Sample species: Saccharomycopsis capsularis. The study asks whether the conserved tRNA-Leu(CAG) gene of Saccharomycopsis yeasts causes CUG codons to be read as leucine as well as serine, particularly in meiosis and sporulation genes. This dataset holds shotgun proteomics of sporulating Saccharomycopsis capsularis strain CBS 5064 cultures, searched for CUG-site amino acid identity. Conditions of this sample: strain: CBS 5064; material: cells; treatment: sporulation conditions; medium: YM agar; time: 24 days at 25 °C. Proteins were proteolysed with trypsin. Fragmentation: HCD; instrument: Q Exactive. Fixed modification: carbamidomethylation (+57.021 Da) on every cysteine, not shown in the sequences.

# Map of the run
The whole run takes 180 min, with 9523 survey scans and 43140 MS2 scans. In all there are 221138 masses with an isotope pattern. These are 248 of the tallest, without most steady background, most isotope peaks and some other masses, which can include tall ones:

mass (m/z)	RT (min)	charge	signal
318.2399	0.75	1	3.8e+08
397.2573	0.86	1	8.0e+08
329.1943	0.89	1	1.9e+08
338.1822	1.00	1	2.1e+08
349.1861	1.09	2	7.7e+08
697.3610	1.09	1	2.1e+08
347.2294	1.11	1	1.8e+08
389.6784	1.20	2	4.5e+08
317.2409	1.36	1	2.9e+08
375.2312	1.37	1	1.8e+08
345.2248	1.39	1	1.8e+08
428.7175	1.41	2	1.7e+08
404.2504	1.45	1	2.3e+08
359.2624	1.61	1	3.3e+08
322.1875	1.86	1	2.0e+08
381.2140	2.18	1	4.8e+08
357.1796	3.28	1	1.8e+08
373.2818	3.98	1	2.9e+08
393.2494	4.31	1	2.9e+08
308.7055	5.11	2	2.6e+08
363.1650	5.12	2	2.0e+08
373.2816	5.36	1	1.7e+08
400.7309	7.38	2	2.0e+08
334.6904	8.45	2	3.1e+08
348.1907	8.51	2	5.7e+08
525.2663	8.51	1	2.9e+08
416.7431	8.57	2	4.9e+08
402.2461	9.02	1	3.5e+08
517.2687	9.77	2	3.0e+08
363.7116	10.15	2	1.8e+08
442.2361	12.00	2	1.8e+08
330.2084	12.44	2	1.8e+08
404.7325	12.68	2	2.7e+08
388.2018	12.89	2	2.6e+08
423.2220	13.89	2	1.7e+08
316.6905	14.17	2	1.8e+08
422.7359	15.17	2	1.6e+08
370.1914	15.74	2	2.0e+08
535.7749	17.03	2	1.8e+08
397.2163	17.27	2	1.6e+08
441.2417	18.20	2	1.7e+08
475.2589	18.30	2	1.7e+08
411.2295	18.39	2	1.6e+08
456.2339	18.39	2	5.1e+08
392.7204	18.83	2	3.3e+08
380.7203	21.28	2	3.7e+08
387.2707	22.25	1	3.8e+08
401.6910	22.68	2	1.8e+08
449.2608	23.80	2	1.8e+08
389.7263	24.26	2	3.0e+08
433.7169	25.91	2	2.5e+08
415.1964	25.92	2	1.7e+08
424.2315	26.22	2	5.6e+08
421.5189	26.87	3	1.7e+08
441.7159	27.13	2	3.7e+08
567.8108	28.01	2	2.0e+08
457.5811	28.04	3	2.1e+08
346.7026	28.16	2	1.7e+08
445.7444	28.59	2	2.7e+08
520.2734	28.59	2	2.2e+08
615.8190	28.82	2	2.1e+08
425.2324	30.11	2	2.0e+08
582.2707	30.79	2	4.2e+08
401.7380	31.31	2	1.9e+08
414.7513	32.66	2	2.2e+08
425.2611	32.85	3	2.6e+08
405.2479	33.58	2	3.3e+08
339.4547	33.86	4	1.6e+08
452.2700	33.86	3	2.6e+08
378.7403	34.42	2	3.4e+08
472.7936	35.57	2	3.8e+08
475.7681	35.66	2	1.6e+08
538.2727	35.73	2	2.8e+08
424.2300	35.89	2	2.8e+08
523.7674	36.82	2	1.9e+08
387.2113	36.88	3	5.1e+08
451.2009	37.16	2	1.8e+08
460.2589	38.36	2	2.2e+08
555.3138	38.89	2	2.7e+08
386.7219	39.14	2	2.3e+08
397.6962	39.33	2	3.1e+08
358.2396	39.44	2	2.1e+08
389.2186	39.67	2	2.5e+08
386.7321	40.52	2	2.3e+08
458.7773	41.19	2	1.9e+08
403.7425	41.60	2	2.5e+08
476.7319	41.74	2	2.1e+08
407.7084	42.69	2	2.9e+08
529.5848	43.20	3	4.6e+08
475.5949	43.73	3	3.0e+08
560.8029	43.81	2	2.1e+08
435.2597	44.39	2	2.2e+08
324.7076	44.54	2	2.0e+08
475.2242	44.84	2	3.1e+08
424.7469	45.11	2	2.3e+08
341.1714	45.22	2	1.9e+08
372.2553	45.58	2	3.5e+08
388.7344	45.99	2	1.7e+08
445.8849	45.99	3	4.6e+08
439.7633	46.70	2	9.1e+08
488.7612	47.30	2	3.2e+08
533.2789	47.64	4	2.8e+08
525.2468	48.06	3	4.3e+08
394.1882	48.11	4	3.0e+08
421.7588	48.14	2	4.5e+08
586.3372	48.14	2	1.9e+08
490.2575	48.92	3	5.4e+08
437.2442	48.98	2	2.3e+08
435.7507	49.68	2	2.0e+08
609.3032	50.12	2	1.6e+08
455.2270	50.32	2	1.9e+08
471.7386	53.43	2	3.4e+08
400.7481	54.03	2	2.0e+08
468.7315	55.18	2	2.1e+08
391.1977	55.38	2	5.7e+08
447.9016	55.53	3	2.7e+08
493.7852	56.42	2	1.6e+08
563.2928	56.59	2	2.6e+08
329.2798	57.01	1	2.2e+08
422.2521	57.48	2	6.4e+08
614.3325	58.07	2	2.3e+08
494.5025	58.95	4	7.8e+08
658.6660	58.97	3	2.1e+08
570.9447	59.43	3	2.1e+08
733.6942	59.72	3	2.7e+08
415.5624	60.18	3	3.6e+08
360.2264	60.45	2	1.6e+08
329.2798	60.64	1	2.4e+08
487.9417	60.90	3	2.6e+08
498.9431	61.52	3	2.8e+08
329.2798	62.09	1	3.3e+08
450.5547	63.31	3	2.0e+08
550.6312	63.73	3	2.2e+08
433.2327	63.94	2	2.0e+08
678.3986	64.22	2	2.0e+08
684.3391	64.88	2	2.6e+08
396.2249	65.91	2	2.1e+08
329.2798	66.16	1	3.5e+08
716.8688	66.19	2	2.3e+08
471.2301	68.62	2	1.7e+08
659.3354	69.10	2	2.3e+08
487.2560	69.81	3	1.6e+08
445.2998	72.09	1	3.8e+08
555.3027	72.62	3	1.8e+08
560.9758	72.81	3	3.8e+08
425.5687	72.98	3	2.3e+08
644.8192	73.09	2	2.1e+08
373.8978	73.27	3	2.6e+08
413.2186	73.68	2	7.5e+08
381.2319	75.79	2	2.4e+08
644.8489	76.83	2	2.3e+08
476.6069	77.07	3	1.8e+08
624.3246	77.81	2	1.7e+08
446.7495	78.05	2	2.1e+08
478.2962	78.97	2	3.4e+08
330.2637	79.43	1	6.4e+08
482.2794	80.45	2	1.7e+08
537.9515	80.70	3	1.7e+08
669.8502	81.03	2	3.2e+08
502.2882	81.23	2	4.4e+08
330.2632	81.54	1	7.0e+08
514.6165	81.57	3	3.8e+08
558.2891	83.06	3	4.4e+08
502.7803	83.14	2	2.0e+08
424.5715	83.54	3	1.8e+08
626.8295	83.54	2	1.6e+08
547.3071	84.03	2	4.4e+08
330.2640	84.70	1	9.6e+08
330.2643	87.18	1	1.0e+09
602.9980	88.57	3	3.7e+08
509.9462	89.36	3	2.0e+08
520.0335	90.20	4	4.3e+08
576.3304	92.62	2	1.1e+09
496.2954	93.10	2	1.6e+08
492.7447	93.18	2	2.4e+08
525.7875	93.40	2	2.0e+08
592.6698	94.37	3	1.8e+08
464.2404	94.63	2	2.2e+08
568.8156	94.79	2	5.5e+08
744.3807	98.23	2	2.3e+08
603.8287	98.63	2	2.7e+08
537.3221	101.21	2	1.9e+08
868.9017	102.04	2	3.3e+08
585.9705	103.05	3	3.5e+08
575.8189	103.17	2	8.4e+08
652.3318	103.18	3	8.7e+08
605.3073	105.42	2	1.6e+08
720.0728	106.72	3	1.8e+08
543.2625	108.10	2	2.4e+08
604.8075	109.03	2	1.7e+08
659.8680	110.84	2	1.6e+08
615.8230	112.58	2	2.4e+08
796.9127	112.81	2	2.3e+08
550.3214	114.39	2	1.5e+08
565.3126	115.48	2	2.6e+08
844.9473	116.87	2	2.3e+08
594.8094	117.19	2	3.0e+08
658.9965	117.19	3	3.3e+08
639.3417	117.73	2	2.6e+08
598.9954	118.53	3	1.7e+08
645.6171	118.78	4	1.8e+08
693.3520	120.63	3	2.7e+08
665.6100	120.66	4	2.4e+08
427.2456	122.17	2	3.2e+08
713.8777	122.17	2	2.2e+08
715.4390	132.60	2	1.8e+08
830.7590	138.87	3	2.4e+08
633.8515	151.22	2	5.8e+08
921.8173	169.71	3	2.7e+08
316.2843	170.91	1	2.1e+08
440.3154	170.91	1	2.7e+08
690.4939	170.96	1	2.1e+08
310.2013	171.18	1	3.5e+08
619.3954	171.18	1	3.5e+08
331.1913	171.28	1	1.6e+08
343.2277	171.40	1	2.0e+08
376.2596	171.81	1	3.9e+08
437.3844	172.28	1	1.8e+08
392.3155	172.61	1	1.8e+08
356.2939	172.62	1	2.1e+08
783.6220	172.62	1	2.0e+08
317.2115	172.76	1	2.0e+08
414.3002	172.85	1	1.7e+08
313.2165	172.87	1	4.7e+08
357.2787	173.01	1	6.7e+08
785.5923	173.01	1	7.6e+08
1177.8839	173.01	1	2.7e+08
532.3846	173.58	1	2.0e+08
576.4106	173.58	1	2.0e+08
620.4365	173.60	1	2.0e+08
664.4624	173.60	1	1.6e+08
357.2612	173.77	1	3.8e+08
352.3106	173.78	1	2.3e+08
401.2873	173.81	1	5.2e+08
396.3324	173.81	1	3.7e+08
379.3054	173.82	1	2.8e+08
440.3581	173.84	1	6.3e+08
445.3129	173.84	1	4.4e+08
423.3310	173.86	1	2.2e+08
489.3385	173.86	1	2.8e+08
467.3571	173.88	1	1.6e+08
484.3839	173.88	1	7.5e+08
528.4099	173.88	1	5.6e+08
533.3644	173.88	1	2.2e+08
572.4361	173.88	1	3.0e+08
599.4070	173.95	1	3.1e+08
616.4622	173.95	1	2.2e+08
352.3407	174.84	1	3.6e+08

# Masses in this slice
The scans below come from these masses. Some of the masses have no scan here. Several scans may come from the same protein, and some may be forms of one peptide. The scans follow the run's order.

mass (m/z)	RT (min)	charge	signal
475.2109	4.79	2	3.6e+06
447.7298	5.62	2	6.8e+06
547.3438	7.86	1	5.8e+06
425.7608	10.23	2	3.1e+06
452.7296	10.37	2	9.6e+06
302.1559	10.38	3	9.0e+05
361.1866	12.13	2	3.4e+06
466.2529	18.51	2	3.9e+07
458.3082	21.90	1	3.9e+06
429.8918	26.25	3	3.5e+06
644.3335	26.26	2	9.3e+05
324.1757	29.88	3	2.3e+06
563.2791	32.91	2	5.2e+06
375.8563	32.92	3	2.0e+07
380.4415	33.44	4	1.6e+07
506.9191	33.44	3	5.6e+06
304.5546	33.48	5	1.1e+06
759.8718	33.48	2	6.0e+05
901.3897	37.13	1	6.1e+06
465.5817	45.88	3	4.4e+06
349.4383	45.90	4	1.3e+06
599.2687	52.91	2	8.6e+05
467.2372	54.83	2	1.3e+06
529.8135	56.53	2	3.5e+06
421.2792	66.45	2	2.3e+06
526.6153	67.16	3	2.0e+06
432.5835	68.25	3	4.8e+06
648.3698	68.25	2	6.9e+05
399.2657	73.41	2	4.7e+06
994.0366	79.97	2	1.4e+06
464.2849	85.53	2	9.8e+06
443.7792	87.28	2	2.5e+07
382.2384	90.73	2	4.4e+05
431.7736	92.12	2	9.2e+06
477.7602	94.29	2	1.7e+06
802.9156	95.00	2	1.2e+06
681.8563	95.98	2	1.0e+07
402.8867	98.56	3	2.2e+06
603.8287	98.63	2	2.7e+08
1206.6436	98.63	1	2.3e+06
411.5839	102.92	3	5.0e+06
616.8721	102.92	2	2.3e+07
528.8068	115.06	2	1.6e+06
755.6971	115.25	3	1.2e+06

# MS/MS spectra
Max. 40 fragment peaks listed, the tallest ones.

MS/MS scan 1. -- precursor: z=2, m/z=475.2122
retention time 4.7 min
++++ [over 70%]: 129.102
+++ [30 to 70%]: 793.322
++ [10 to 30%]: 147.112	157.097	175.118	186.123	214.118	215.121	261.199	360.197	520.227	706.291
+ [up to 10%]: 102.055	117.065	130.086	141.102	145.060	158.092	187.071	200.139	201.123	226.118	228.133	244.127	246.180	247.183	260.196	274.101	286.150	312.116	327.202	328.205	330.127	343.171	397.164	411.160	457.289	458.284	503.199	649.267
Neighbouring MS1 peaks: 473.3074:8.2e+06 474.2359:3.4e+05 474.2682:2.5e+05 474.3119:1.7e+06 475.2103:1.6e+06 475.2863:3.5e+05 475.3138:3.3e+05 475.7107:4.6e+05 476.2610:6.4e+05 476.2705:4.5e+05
Putative IDs:
  GVSGECGQR, 0.99
What each peak is: immonium E at 102.055; SG-CO internal at 117.065; a2 at 129.102; SG internal at 145.060; b2 at 157.097; y1-NH3 at 158.092; y1 at 175.118; GE internal at 187.071; b3-H2O at 226.118; b3 at 244.127; SGE internal at 274.101; y2-NH3 at 286.150; y3-NH3 at 343.171; y3 at 360.197; y7^2 at 397.164; y4-NH3 at 503.199; y4 at 520.227; y5 at 649.267; y6 at 706.291; y7 at 793.322

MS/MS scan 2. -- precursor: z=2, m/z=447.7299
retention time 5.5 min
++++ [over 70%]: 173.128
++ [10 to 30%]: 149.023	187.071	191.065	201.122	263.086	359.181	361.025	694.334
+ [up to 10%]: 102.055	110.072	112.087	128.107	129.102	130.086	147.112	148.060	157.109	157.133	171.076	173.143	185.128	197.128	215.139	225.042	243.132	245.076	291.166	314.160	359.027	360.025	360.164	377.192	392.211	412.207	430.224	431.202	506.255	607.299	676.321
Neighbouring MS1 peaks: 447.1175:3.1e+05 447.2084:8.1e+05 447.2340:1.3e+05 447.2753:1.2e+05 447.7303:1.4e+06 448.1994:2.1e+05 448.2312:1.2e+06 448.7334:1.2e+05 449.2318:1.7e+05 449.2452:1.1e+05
Putative IDs:
  SISTNTGSK, 0.95
What each peak is: y1-H2O at 129.102; y1-NH3 at 130.086; y1 at 147.112; a2 at 173.128; b2 at 201.122; y3 at 291.166; y4 at 392.211; y5 at 506.255; y6 at 607.299; y7-H2O at 676.321; y7 at 694.334

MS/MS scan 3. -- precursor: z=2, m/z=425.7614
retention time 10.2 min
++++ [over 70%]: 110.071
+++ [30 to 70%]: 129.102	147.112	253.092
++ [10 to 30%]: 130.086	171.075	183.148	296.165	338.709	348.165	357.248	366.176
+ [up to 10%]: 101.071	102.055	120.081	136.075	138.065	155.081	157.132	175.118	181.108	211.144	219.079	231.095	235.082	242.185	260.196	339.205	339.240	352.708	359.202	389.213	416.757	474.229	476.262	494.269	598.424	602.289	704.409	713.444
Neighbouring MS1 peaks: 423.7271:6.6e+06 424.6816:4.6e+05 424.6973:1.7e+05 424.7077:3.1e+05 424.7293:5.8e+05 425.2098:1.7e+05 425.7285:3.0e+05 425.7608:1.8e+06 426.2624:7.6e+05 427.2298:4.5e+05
Putative IDs:
  HDLKPIK, 0.99
What each peak is: immonium H at 110.071; y1-H2O at 129.102; y1-NH3 at 130.086; y1 at 147.112; PI-CO internal at 183.148; PI internal at 211.144; b2-H2O at 235.082; y2-H2O at 242.185; b2 at 253.092; y2 at 260.196; b5^2 at 296.165; y3-H2O at 339.240; b3-H2O at 348.165; b6^2 at 352.708; y3 at 357.248; b3 at 366.176; precursor-H2O^2 at 416.757; b4-H2O at 476.262; b4 at 494.269; y5 at 598.424; b6 at 704.409; y6 at 713.444

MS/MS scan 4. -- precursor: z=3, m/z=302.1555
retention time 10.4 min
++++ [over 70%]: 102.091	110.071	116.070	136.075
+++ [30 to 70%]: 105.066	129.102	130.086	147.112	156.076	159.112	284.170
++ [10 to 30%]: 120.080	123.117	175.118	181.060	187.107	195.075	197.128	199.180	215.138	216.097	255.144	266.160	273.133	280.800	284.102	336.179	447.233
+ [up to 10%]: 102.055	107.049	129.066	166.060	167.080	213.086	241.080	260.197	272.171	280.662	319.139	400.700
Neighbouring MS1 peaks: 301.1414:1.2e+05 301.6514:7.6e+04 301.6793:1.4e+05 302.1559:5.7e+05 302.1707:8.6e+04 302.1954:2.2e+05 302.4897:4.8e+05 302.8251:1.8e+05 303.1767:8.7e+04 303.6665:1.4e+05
Putative IDs:
  NTEIYHK, 0.98
What each peak is: immonium E at 102.055; immonium H at 110.071; y1-H2O at 129.102; y1-NH3 at 130.086; immonium Y at 136.075; y1 at 147.112; b2 at 216.097; y2-H2O at 266.160; y4^2 at 280.662; y2 at 284.170; y5-H2O^2 at 336.179; y3 at 447.233

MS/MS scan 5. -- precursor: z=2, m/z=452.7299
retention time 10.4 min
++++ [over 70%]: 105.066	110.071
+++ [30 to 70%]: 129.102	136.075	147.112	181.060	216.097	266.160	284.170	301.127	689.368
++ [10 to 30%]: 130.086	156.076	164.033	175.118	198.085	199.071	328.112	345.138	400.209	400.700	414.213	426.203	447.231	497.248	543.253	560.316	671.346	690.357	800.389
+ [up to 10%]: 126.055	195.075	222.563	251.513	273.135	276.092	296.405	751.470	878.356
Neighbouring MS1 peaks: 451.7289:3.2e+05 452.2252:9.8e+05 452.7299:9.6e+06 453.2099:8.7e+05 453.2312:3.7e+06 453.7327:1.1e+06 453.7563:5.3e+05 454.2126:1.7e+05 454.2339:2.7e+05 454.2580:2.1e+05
Same neutral mass as scan 4, at another charge and at about the same time. Recurring here: scan 4's b2, y1, y2 and y3.
Putative IDs:
  NTEIYHK, 0.99
What each peak is: immonium H at 110.071; y1-H2O at 129.102; y1-NH3 at 130.086; immonium Y at 136.075; y1 at 147.112; b2-H2O at 198.085; b2-NH3 at 199.071; b2 at 216.097; y2-H2O at 266.160; YH-CO internal at 273.135; y2 at 284.170; YH internal at 301.127; b3-NH3 at 328.112; b3 at 345.138; IYH internal at 414.213; y3 at 447.231; EIYH internal at 543.253; y4 at 560.316; y5-H2O at 671.346

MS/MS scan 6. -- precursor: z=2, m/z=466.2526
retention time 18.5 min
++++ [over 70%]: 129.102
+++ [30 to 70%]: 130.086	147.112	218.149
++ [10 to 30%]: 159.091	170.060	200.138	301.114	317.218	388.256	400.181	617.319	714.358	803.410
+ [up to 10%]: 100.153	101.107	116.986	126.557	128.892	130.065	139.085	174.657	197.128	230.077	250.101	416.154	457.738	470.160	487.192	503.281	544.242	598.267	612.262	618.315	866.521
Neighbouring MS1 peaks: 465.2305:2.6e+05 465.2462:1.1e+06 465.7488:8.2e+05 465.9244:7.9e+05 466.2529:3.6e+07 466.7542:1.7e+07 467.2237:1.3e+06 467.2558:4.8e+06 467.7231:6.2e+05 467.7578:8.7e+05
Putative IDs: none found

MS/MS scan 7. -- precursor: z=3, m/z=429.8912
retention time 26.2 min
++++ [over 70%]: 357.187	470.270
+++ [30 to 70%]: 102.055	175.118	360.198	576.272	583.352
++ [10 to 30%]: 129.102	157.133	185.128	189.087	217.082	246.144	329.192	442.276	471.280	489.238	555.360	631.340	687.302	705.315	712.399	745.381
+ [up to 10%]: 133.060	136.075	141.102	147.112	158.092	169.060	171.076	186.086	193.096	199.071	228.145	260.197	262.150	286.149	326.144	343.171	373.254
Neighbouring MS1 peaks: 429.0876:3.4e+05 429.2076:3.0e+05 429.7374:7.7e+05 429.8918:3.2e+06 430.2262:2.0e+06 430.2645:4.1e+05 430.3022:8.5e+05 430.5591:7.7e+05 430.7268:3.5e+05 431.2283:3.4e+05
Putative IDs:
  RAEILESEGQR, 0.99
What each peak is: immonium E at 102.055; y1-NH3 at 158.092; y1 at 175.118; GQ internal at 186.086; ES-CO internal at 189.087; ES-H2O internal at 199.071; ES internal at 217.082; b2 at 228.145; y2-NH3 at 286.149; a3 at 329.192; y3-NH3 at 343.171; b3 at 357.187; y3 at 360.198; a4 at 442.276; b4 at 470.270; y4 at 489.238; a5 at 555.360; y5 at 576.272; b5 at 583.352; y6-H2O at 687.302; y6 at 705.315; b6 at 712.399

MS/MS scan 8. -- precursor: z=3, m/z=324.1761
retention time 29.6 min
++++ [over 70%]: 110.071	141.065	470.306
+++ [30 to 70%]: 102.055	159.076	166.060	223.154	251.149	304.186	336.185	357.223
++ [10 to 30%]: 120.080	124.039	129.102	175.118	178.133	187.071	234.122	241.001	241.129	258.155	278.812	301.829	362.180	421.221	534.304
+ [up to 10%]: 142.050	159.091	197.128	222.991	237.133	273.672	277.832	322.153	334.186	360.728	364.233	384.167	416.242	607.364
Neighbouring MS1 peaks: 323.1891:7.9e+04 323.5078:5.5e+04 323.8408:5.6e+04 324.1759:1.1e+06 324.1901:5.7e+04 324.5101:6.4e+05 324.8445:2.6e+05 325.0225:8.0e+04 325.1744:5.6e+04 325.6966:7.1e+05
Putative IDs:
  GELHIVM[+15.9949]R, 0.99
What each peak is: immonium E at 102.055; immonium H at 110.071; a2 at 159.076; y1 at 175.118; b2 at 187.071; y2-CH4SO at 258.155; y5-CH4SO^2 at 304.186; y2 at 322.153; y5^2 at 336.185; y3-CH4SO at 357.223; LHI internal at 364.233; y3 at 421.221; y4-CH4SO at 470.306; y4 at 534.304; y5-CH4SO at 607.364

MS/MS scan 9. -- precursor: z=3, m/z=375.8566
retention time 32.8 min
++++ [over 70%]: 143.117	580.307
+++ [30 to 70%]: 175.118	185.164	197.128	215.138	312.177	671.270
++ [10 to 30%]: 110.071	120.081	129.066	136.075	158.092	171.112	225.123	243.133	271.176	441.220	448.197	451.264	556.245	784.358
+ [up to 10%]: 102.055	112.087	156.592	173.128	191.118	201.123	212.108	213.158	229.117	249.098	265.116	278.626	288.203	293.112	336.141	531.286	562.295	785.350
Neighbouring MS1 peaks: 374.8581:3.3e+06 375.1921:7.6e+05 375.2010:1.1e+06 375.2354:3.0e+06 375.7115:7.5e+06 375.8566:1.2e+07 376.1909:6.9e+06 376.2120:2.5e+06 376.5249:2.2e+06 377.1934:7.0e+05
Putative IDs:
  VIEIDDEHR, 0.99
What each peak is: immonium E at 102.055; immonium H at 110.071; immonium R-NH3 at 112.087; y2^2 at 156.592; y1-NH3 at 158.092; y1 at 175.118; a2 at 185.164; y3-H2O^2 at 212.108; b2 at 213.158; y4^2 at 278.626; y2 at 312.177; y5^2 at 336.141; y3 at 441.220; y7-H2O^2 at 448.197; y4 at 556.245; y5 at 671.270; y6 at 784.358

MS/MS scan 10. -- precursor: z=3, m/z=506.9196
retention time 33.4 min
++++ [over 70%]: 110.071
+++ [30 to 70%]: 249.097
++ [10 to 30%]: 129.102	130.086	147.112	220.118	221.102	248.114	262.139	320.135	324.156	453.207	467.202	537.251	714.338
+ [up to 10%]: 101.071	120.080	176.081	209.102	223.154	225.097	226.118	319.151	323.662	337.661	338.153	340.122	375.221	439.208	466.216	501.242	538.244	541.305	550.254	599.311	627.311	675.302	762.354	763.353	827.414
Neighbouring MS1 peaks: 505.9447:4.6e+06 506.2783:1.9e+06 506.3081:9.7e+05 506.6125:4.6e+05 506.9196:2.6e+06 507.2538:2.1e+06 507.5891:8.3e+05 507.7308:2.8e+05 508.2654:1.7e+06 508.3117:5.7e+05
Putative IDs:
  QHAFAHIDSHLDK, 0.99
What each peak is: a1 at 101.071; immonium H at 110.071; immonium F at 120.080; y1-H2O at 129.102; y1-NH3 at 130.086; y1 at 147.112; HA internal at 209.102; SH internal at 225.097; b2-H2O at 248.114; b2-NH3 at 249.097; y2 at 262.139; b3-H2O at 319.151; b3-NH3 at 320.135; b6-H2O^2 at 337.661; b6-NH3^2 at 338.153; DSH internal at 340.122; y3 at 375.221; HIDS internal at 453.207; b4-H2O at 466.216; b4-NH3 at 467.202; precursor-NH3^3 at 501.242; b5-H2O at 537.251; b5-NH3 at 538.244; y5 at 599.311; y11^2 at 627.311; b6-NH3 at 675.302; y6 at 714.338; y7 at 827.414

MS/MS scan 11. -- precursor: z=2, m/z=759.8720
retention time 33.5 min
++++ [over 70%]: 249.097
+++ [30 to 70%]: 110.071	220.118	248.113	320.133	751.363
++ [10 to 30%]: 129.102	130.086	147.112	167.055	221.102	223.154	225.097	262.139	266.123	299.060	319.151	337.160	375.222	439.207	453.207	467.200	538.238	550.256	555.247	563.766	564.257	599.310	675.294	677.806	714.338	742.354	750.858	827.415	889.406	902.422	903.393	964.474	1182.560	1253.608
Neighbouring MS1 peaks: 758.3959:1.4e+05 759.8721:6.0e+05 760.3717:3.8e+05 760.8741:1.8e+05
Same neutral mass as scan 10, at another charge and at about the same time. Shared peaks include scan 10's y1, y2, y3, y5, y6 and y7.
Putative IDs:
  QHAFAHIDSHLDK, 0.99
What each peak is: immonium H at 110.071; y1-H2O at 129.102; y1-NH3 at 130.086; y1 at 147.112; SH internal at 225.097; b2-H2O at 248.113; b2-NH3 at 249.097; y2 at 262.139; b2 at 266.123; b3-H2O at 319.151; b3-NH3 at 320.133; b3 at 337.160; y3 at 375.222; HIDS internal at 453.207; b4-NH3 at 467.200; b5-NH3 at 538.238; b10-H2O^2 at 563.766; b10-NH3^2 at 564.257; y5 at 599.310; b6-NH3 at 675.294; b12-H2O^2 at 677.806; y6 at 714.338; precursor-H2O^2 at 750.858; precursor-NH3^2 at 751.363; y7 at 827.415; b8-H2O at 902.422; b8-NH3 at 903.393; y8 at 964.474; y11 at 1253.608

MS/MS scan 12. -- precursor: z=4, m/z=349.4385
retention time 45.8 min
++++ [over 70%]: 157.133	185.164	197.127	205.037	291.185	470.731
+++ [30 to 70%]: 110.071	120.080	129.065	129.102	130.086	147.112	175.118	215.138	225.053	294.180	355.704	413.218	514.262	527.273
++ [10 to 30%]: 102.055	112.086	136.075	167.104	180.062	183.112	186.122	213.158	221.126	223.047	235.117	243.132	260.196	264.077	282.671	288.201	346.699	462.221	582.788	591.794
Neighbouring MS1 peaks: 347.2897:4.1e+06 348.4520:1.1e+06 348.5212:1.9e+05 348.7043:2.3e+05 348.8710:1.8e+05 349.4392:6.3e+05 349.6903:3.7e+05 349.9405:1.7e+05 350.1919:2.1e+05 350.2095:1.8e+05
Relative to scan 9, this peptide measures about 269.18 Da heavier. Shared peaks include scan 9's b2 and y1. Shifted by that mass, divided by the ion's charge: scan 9's y2^2 to 291.185 (y4^2 here), y4^2 to 413.218 (y6^2 here), y5^2 to 470.731 (y7^2 here).
Putative IDs:
  VIEIDDEHRLR, 0.99
What each peak is: immonium E at 102.055; immonium H at 110.071; immonium R-NH3 at 112.086; y1 at 175.118; a2 at 185.164; b2 at 213.158; IE-CO internal at 215.138; IE internal at 243.132; y4-NH3^2 at 282.671; y2 at 288.201; y4^2 at 291.185; y5-H2O^2 at 346.699; y5^2 at 355.704; y6^2 at 413.218; y7-NH3^2 at 462.221; y7^2 at 470.731; y8^2 at 527.273; y9-H2O^2 at 582.788; y9^2 at 591.794

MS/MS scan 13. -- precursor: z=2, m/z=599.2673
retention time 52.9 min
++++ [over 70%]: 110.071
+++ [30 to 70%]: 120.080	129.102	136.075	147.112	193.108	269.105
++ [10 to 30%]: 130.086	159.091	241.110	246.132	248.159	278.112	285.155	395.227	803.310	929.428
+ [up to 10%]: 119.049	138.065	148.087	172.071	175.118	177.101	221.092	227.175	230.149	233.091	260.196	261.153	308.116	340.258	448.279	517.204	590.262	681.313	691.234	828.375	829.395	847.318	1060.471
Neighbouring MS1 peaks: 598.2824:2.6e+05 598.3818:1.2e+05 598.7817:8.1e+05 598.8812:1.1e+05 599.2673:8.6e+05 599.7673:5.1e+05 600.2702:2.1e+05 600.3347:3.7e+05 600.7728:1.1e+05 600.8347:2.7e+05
Putative IDs:
  HMTFGNDFTK, 0.99
What each peak is: immonium H at 110.071; immonium F at 120.080; y1-H2O at 129.102; y1-NH3 at 130.086; y1 at 147.112; GN internal at 172.071; y2-H2O at 230.149; a2 at 241.110; y2 at 248.159; b2 at 269.105; y3 at 395.227; precursor-H2O^2 at 590.262; y6 at 681.313; b7 at 803.310; y8 at 929.428; y9 at 1060.471

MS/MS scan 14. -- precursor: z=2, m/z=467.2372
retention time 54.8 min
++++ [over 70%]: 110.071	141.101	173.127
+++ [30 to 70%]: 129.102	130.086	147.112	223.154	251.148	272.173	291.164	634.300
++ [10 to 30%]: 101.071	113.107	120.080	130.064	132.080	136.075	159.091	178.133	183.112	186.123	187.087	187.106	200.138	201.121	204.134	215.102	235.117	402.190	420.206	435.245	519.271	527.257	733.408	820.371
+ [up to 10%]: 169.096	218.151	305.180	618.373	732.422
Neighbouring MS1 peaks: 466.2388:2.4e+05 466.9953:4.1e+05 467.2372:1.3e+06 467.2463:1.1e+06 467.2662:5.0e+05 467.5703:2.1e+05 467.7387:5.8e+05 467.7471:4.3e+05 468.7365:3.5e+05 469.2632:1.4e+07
Putative IDs:
  LWDVESGK, 0.99
What each peak is: y1-H2O at 129.102; y1-NH3 at 130.086; y1 at 147.112; immonium W at 159.091; y2-H2O at 186.123; y2-NH3 at 187.106; y2 at 204.134; a2 at 272.173; y3 at 291.164; y4 at 420.206; y5 at 519.271; y6 at 634.300; y7 at 820.371

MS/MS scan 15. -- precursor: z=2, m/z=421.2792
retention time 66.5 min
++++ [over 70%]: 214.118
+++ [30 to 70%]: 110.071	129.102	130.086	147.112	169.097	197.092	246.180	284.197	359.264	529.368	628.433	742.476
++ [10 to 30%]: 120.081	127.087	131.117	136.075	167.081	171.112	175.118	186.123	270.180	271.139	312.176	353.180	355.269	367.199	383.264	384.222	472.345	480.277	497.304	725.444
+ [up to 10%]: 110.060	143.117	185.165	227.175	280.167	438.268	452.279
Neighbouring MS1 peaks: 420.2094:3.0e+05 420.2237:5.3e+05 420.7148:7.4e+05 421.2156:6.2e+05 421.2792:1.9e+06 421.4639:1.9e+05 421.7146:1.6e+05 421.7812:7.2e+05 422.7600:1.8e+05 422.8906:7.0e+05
Putative IDs:
  VNVGILVK, 0.99
What each peak is: y1-H2O at 129.102; y1-NH3 at 130.086; GI-CO internal at 143.117; y1 at 147.112; GI internal at 171.112; a2 at 186.123; b2-NH3 at 197.092; b2 at 214.118; IL internal at 227.175; y2 at 246.180; VGI internal at 270.180; NVG internal at 271.139; GIL internal at 284.197; b4-NH3 at 353.180; y3 at 359.264; VGIL internal at 383.264; NVGI internal at 384.222; y4 at 472.345; y5 at 529.368; y6 at 628.433; y7-NH3 at 725.444; y7 at 742.476

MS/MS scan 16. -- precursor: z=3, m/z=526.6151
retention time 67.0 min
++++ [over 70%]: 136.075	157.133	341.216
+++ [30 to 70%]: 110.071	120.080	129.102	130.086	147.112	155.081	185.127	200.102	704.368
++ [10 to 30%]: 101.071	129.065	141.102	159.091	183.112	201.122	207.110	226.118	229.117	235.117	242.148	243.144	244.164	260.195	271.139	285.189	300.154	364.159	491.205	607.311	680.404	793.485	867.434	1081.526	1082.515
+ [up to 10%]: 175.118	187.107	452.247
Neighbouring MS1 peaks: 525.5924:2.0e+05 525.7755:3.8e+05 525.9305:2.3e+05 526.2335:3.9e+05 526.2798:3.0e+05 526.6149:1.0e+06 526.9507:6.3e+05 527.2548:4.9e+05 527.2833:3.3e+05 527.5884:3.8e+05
Putative IDs: unknown

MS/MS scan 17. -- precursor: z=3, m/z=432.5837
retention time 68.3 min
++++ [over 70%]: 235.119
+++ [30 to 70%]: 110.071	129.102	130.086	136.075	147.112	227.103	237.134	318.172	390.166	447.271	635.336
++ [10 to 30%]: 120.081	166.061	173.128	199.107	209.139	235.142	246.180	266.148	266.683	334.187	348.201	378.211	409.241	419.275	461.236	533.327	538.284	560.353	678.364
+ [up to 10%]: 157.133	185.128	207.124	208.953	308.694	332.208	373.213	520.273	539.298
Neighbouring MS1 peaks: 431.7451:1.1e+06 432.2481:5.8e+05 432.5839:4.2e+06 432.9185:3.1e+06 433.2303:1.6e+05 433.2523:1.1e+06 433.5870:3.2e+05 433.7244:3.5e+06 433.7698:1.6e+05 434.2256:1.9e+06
Putative IDs:
  LPHVITPEYVK, 0.99
What each peak is: immonium H at 110.071; y1-H2O at 129.102; y1-NH3 at 130.086; immonium Y at 136.075; y1 at 147.112; TP internal at 199.107; PH-CO internal at 207.124; HV-CO internal at 209.139; PE internal at 227.103; PH internal at 235.119; HV internal at 237.134; y2 at 246.180; y5^2 at 318.172; PHV internal at 334.187; b3 at 348.201; PEY internal at 390.166; y3 at 409.241; a4 at 419.275; b4 at 447.271; y4-H2O at 520.273; y4 at 538.284; b5 at 560.353; y5 at 635.336

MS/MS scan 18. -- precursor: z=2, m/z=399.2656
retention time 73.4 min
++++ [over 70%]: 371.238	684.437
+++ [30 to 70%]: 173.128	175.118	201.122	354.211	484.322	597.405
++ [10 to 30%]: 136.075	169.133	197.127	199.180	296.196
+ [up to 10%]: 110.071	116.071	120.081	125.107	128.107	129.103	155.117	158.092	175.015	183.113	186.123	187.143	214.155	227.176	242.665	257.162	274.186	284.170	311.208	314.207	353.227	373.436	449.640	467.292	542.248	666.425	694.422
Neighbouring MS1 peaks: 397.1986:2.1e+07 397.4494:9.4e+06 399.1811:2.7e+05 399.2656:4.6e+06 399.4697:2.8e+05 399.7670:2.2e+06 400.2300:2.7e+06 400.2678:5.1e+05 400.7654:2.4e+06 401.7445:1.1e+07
Putative IDs:
  LSIIPVR, 0.99
What each peak is: y1-NH3 at 158.092; PV-CO internal at 169.133; a2 at 173.128; y1 at 175.118; b2-H2O at 183.113; PV internal at 197.127; II-CO internal at 199.180; b2 at 201.122; II internal at 227.176; y4^2 at 242.665; y2-NH3 at 257.162; y2 at 274.186; b3-H2O at 296.196; b3 at 314.207; y3-H2O at 353.227; y3-NH3 at 354.211; y3 at 371.238; y4-NH3 at 467.292; y4 at 484.322; y5 at 597.405; y6-H2O at 666.425; y6 at 684.437

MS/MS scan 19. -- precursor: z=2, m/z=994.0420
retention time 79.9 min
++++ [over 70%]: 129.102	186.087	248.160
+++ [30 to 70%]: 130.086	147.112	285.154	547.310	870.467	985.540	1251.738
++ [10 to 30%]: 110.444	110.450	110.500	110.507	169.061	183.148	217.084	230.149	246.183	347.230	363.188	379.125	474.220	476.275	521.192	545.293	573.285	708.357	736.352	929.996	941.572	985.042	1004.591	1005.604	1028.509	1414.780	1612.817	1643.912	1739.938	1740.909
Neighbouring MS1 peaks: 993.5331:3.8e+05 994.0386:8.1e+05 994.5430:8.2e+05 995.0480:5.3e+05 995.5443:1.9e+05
Putative IDs:
  KSEEVYPGRPLAIALDTK, 0.99
What each peak is: y1-H2O at 129.102; y1-NH3 at 130.086; y1 at 147.112; SE internal at 217.084; y2-H2O at 230.149; y2 at 248.160; y3 at 363.188; b4 at 474.220; y4 at 476.275; a5 at 545.293; y5 at 547.310; b5 at 573.285; a6 at 708.357; b6 at 736.352; b16^2 at 870.467; y17^2 at 929.996; y9 at 941.572; precursor-H2O^2 at 985.042; precursor-NH3^2 at 985.540; b9-H2O at 1028.509; y12 at 1251.738; y13 at 1414.780; b16 at 1739.938

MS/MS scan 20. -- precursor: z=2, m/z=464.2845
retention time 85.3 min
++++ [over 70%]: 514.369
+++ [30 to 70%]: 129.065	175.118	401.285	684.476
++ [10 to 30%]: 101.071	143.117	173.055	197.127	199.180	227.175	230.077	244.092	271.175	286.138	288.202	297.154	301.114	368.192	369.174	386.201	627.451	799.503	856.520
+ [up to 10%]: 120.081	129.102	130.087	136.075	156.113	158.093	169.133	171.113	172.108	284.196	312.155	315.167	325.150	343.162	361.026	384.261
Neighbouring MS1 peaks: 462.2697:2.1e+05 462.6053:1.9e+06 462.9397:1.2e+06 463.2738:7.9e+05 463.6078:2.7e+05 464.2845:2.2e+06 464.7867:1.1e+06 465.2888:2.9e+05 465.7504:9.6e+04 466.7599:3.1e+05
Putative IDs:
  AGDGLLLIR, 0.99
What each peak is: a2 at 101.071; b2 at 129.065; GL-CO internal at 143.117; y1-NH3 at 158.093; GL internal at 171.113; GD internal at 173.055; y1 at 175.118; LL-CO internal at 199.180; LL internal at 227.175; GDG internal at 230.077; b3 at 244.092; y2-NH3 at 271.175; GLL internal at 284.196; DGL internal at 286.138; y2 at 288.202; b4 at 301.114; GDGL internal at 343.162; y3-NH3 at 384.261; y3 at 401.285; y4 at 514.369; y5 at 627.451; y6 at 684.476; y7 at 799.503; y8 at 856.520

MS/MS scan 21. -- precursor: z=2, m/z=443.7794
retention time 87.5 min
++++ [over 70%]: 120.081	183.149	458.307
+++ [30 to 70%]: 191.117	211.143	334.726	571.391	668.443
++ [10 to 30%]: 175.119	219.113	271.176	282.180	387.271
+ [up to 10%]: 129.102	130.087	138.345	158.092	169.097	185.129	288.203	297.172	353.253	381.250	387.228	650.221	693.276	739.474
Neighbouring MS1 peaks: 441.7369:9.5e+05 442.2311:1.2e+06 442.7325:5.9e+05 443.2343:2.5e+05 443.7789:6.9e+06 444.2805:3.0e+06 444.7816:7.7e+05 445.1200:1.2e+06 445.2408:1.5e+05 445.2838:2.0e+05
Putative IDs: unidentified

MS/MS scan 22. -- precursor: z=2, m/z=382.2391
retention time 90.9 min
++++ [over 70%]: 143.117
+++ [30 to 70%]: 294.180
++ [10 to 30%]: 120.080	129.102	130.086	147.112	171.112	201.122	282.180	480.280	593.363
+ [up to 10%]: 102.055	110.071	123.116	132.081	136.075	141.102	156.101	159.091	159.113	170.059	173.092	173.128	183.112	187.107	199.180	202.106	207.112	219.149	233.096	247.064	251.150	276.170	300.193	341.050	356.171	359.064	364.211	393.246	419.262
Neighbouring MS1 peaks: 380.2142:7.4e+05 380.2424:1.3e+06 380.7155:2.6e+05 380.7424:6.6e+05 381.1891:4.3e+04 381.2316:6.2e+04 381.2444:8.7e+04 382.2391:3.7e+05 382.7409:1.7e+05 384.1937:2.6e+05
Putative IDs: unidentified

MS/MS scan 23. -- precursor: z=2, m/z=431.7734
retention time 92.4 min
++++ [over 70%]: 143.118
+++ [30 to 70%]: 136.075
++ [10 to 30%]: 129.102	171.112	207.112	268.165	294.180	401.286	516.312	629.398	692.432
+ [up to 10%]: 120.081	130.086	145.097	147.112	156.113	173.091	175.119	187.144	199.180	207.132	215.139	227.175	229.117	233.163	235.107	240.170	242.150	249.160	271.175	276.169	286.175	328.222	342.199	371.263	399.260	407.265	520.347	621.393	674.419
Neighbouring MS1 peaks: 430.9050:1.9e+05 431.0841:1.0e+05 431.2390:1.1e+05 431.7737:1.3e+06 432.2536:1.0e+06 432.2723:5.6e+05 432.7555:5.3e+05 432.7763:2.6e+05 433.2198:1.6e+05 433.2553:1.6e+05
Putative IDs:
  GIATIIFK, 0.95
What each peak is: immonium F at 120.081; y1-H2O at 129.102; y1-NH3 at 130.086; a2 at 143.118; AT-CO internal at 145.097; y1 at 147.112; b2 at 171.112; AT internal at 173.091; TI-CO internal at 187.144; II-CO internal at 199.180; TI internal at 215.139; II internal at 227.175; b3 at 242.150; IAT-H2O internal at 268.165; y2-H2O at 276.169; IAT internal at 286.175; y2 at 294.180; TII internal at 328.222; IATI internal at 399.260; y3 at 407.265; y4 at 520.347; y5 at 621.393; y6-H2O at 674.419; y6 at 692.432

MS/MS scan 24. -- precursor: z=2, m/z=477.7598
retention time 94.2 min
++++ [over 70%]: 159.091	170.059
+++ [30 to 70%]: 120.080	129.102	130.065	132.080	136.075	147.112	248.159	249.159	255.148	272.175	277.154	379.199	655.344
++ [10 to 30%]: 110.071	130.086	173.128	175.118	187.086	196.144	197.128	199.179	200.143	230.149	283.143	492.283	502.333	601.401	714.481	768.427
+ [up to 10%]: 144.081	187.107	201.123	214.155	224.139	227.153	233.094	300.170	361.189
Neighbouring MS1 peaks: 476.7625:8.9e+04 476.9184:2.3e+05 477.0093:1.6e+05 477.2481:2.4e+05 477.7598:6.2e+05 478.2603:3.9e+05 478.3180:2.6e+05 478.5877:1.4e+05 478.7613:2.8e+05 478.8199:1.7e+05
Putative IDs:
  WLYIMTK, 0.95
What each peak is: y1-H2O at 129.102; y1-NH3 at 130.086; immonium Y at 136.075; y1 at 147.112; immonium W at 159.091; y2-H2O at 230.149; MT internal at 233.094; y2 at 248.159; LY-CO internal at 249.159; a2 at 272.175; LY internal at 277.154; b2 at 300.170; y3-H2O at 361.189; y3 at 379.199; y4 at 492.283; y5 at 655.344; y6 at 768.427

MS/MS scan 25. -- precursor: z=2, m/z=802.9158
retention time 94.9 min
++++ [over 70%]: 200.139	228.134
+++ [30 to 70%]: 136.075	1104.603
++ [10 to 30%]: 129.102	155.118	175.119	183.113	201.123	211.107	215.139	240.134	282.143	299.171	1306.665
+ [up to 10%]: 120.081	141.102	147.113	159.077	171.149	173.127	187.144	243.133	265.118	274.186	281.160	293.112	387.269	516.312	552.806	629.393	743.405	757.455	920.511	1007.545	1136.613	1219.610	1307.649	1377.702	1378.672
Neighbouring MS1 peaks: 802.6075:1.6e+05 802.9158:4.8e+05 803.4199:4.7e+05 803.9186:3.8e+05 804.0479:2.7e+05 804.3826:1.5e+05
Putative IDs:
  NLASDP[+15.9949]AYQLEIVR, 0.60
  other, 0.40
What each peak is: immonium Y at 136.075; AS internal at 159.077; y1 at 175.119; a2 at 200.139; b2-NH3 at 211.107; LE-CO internal at 215.139; b2 at 228.134; LE internal at 243.133; y2 at 274.186; b3-H2O at 281.160; b3-NH3 at 282.143; b3 at 299.171; y3 at 387.269; y4 at 516.312; y9^2 at 552.806; y5 at 629.393; y6 at 757.455; y7 at 920.511; y9 at 1104.603; y11 at 1306.665; y12 at 1377.702

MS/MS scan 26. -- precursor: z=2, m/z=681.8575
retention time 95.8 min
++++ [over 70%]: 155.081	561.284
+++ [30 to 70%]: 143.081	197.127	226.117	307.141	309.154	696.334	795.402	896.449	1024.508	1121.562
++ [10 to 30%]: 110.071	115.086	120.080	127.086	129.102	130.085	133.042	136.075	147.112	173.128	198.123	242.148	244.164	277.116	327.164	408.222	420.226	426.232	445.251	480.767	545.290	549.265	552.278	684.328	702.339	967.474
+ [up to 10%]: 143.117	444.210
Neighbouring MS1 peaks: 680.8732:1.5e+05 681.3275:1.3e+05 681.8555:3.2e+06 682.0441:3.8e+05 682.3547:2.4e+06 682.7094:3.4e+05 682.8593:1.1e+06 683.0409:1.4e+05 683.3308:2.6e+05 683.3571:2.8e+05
Putative IDs: none found

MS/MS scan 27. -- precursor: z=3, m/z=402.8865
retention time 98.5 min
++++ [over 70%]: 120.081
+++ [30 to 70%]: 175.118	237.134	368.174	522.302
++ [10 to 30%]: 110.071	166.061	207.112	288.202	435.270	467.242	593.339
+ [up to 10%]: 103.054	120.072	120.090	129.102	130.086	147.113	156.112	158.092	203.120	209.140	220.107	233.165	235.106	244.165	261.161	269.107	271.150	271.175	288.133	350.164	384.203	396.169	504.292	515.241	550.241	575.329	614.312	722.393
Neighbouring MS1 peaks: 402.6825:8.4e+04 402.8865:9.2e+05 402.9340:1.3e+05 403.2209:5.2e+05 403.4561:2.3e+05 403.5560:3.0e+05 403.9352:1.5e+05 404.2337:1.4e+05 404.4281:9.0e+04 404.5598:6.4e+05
Putative IDs:
  VHMVFASFIR, 0.99
What each peak is: immonium H at 110.071; immonium F at 120.081; y1-NH3 at 158.092; y1 at 175.118; SF-CO internal at 207.112; a2 at 209.140; FI-CO internal at 233.165; SF internal at 235.106; b2 at 237.134; FI internal at 261.161; HM internal at 269.107; y2-NH3 at 271.175; y2 at 288.202; b3-H2O at 350.164; b3 at 368.174; y3 at 435.270; b4 at 467.242; y4-H2O at 504.292; HMVF internal at 515.241; y4 at 522.302; y5-H2O at 575.329; y5 at 593.339; b5 at 614.312; y6-H2O at 722.393

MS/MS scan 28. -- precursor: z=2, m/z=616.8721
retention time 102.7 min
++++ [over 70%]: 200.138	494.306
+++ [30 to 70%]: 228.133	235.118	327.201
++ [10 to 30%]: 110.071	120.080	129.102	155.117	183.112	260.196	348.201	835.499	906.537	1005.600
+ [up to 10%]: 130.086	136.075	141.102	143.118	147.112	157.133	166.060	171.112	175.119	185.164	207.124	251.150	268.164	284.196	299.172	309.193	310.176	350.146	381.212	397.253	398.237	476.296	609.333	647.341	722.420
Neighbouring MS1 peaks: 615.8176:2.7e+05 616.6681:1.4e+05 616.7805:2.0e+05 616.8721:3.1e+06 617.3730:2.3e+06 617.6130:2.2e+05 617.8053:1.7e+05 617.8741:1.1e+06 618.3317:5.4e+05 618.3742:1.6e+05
Putative IDs:
  NLVAIIDPHIK, 0.99
What each peak is: immonium H at 110.071; y1-H2O at 129.102; y1-NH3 at 130.086; VA-CO internal at 143.118; y1 at 147.112; VA internal at 171.112; a2 at 200.138; PH-CO internal at 207.124; b2 at 228.133; PH internal at 235.118; HI internal at 251.150; y2 at 260.196; LVA internal at 284.196; b3-H2O at 309.193; b3-NH3 at 310.176; b3 at 327.201; PHI internal at 348.201; DPH internal at 350.146; b4-NH3 at 381.212; y3 at 397.253; b4 at 398.237; y4-H2O at 476.296; y4 at 494.306; y5 at 609.333; y6 at 722.420; y7 at 835.499; y8 at 906.537; y9 at 1005.600

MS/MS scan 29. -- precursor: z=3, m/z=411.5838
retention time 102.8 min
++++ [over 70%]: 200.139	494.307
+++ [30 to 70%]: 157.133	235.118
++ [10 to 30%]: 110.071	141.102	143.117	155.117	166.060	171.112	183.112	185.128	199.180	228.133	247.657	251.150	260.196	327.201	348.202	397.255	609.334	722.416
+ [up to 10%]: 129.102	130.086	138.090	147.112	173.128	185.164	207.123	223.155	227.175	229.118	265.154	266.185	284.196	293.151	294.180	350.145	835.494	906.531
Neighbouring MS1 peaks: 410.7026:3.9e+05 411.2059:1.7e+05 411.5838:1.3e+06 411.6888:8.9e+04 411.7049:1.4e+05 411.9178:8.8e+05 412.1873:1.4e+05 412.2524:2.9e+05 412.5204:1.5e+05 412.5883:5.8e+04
Same neutral mass as scan 28, in a different charge state and at about the same time. Recurring here: scan 28's y1, y2, y3, y4, y5, y6, y7 and y8.
Putative IDs:
  NLVAIIDPHIK, 0.99
What each peak is: immonium H at 110.071; y1-H2O at 129.102; y1-NH3 at 130.086; VA-CO internal at 143.117; y1 at 147.112; AI-CO internal at 157.133; VA internal at 171.112; AI internal at 185.128; II-CO internal at 199.180; a2 at 200.139; PH-CO internal at 207.123; HI-CO internal at 223.155; II internal at 227.175; b2 at 228.133; ID internal at 229.118; PH internal at 235.118; y4^2 at 247.657; HI internal at 251.150; y2 at 260.196; LVA internal at 284.196; b3 at 327.201; PHI internal at 348.202; DPH internal at 350.145; y3 at 397.255; y4 at 494.307; y5 at 609.334; y6 at 722.416; y7 at 835.494; y8 at 906.531

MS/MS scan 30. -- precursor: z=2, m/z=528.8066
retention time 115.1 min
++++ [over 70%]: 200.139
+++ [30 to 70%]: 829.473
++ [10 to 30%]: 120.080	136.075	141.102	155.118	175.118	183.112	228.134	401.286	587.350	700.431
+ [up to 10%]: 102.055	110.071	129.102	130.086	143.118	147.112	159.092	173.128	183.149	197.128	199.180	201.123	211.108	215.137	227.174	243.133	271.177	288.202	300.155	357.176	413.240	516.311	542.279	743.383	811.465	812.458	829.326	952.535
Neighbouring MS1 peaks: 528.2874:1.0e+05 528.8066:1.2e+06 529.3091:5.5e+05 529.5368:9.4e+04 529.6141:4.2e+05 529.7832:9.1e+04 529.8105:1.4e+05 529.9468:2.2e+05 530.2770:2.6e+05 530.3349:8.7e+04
Putative IDs:
  NIELADLIR, 0.99
What each peak is: immonium E at 102.055; y1 at 175.118; LI-CO internal at 199.180; a2 at 200.139; b2-NH3 at 211.108; IE-CO internal at 215.137; LI internal at 227.174; b2 at 228.134; IE internal at 243.133; y2-NH3 at 271.177; y2 at 288.202; LAD internal at 300.155; b3 at 357.176; y3 at 401.286; LADL internal at 413.240; y4 at 516.311; y5 at 587.350; y6 at 700.431; y7-H2O at 811.465; y7 at 829.473

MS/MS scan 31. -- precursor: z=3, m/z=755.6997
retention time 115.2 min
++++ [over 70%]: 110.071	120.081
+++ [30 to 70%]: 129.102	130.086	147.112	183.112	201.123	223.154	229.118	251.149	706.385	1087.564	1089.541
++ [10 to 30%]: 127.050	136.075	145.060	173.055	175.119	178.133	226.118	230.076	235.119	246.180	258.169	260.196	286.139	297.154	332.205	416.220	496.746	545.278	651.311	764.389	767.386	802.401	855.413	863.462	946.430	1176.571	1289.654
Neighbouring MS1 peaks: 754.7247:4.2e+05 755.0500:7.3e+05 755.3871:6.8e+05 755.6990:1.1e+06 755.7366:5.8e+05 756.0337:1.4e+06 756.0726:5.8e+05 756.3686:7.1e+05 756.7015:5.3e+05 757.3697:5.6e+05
Putative IDs: no confident match

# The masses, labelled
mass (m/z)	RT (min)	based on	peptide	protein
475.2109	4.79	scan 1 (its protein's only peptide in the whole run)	GVSGECGQR	Alanine transaminase (A0AAV5QD57) (rests on one peptide)
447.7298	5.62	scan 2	SISTNTGSK	Prohibitin (A0AAV5QQI2)
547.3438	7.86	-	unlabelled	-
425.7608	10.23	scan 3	HDLKPIK	Cub1 protein (A0AAV5QSK2)
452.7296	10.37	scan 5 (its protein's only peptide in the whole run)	NTEIYHK	PH domain-containing protein (A0AAV5QM67) (rests on one peptide)
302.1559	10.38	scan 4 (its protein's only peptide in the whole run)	NTEIYHK	PH domain-containing protein (A0AAV5QM67) (rests on one peptide)
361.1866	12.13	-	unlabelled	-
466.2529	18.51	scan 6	unlabelled	-
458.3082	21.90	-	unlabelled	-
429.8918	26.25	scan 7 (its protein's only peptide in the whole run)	RAEILESEGQR	Band 7 domain-containing protein (A0AAV5QSW7) (rests on one peptide)
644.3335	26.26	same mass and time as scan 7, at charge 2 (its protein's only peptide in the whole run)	RAEILESEGQR	Band 7 domain-containing protein (A0AAV5QSW7) (rests on one peptide)
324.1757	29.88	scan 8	GELHIVM[+15.9949]R	Phospho-2-dehydro-3-deoxyheptonate aldolase (A0AAV5QEU8)
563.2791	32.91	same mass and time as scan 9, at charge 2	VIEIDDEHR	40S ribosomal protein S6 (A0AAV5QPE7)
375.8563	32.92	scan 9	VIEIDDEHR	40S ribosomal protein S6 (A0AAV5QPE7)
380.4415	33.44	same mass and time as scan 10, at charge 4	QHAFAHIDSHLDK	Translation elongation factor EF-3 (A0AAV5QDZ7)
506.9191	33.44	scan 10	QHAFAHIDSHLDK	Translation elongation factor EF-3 (A0AAV5QDZ7)
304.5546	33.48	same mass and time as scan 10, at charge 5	QHAFAHIDSHLDK	Translation elongation factor EF-3 (A0AAV5QDZ7)
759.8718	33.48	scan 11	QHAFAHIDSHLDK	Translation elongation factor EF-3 (A0AAV5QDZ7)
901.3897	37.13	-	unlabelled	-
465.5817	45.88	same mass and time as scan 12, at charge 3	VIEIDDEHRLR	40S ribosomal protein S6 (A0AAV5QPE7)
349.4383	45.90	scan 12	VIEIDDEHRLR	40S ribosomal protein S6 (A0AAV5QPE7)
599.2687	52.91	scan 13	HMTFGNDFTK	Prohibitin (A0AAV5QQI2)
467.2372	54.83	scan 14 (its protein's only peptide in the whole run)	LWDVESGK	Glucose-induced degradation complex subunit (A0AAV5QMG0) (rests on one peptide)
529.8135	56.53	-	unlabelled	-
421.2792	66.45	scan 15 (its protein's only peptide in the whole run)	VNVGILVK	Svf1 protein (A0AAV5QG00) (rests on one peptide)
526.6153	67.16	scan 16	unlabelled	-
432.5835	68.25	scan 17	LPHVITPEYVK	Trehalase (A0AAV5QPN1)
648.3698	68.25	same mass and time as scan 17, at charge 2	LPHVITPEYVK	Trehalase (A0AAV5QPN1)
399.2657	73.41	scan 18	LSIIPVR	Small ribosomal subunit protein uS5 (A0AAV5QEY5)
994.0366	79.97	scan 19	KSEEVYPGRPLAIALDTK	Pyruvate kinase (A0AAV5QDD5)
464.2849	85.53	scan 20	AGDGLLLIR	Prohibitin (A0AAV5QQI2)
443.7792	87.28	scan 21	unlabelled	-
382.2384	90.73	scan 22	unlabelled	-
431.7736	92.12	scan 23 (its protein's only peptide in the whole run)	GIATIIFK	RNA-binding protein (A0AAV5QLG8) (rests on one peptide)
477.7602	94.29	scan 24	WLYIMTK	Trehalase (A0AAV5QPN1)
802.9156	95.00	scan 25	NLASDP[+15.9949]AYQLEIVR (uncertain)	Vacuolar protein 8 (A0AAV5QTT5), if the peptide is right
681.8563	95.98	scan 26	unlabelled	-
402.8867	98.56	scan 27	VHMVFASFIR	Pyruvate kinase (A0AAV5QDD5)
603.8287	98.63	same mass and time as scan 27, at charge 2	VHMVFASFIR	Pyruvate kinase (A0AAV5QDD5)
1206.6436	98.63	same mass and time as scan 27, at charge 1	VHMVFASFIR	Pyruvate kinase (A0AAV5QDD5)
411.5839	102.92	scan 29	NLVAIIDPHIK	Glucosidase II subunit alpha (A0AAV5QSW3)
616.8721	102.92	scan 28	NLVAIIDPHIK	Glucosidase II subunit alpha (A0AAV5QSW3)
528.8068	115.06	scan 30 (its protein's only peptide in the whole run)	NIELADLIR	Sla2 protein (A0AAV5QU06) (rests on one peptide)
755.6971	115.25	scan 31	unlabelled	-

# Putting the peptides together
- Scans 2, 13 and 20: 3 peptides of Prohibitin (DASC09_041510, A0AAV5QQI2, Saccharomycopsis crataegensis). These scans cover residues 74-82, 171-180 and 230-238 of its 279 residues.
- Scans 9 and 12: 2 peptides of 40S ribosomal protein S6 (DASC09_037600, A0AAV5QPE7, Saccharomycopsis crataegensis). These scans cover residues 15-25 of its 237 residues.
- Scans 17 and 24: 2 peptides of Trehalase (DASC09_040680, A0AAV5QPN1, Saccharomycopsis crataegensis). These scans cover residues 256-266 and 686-692 of its 797 residues.
- Scans 19 and 27: 2 peptides of Pyruvate kinase (DASC09_000290, A0AAV5QDD5, Saccharomycopsis crataegensis). These scans cover residues 74-91 and 212-221 of its 505 residues.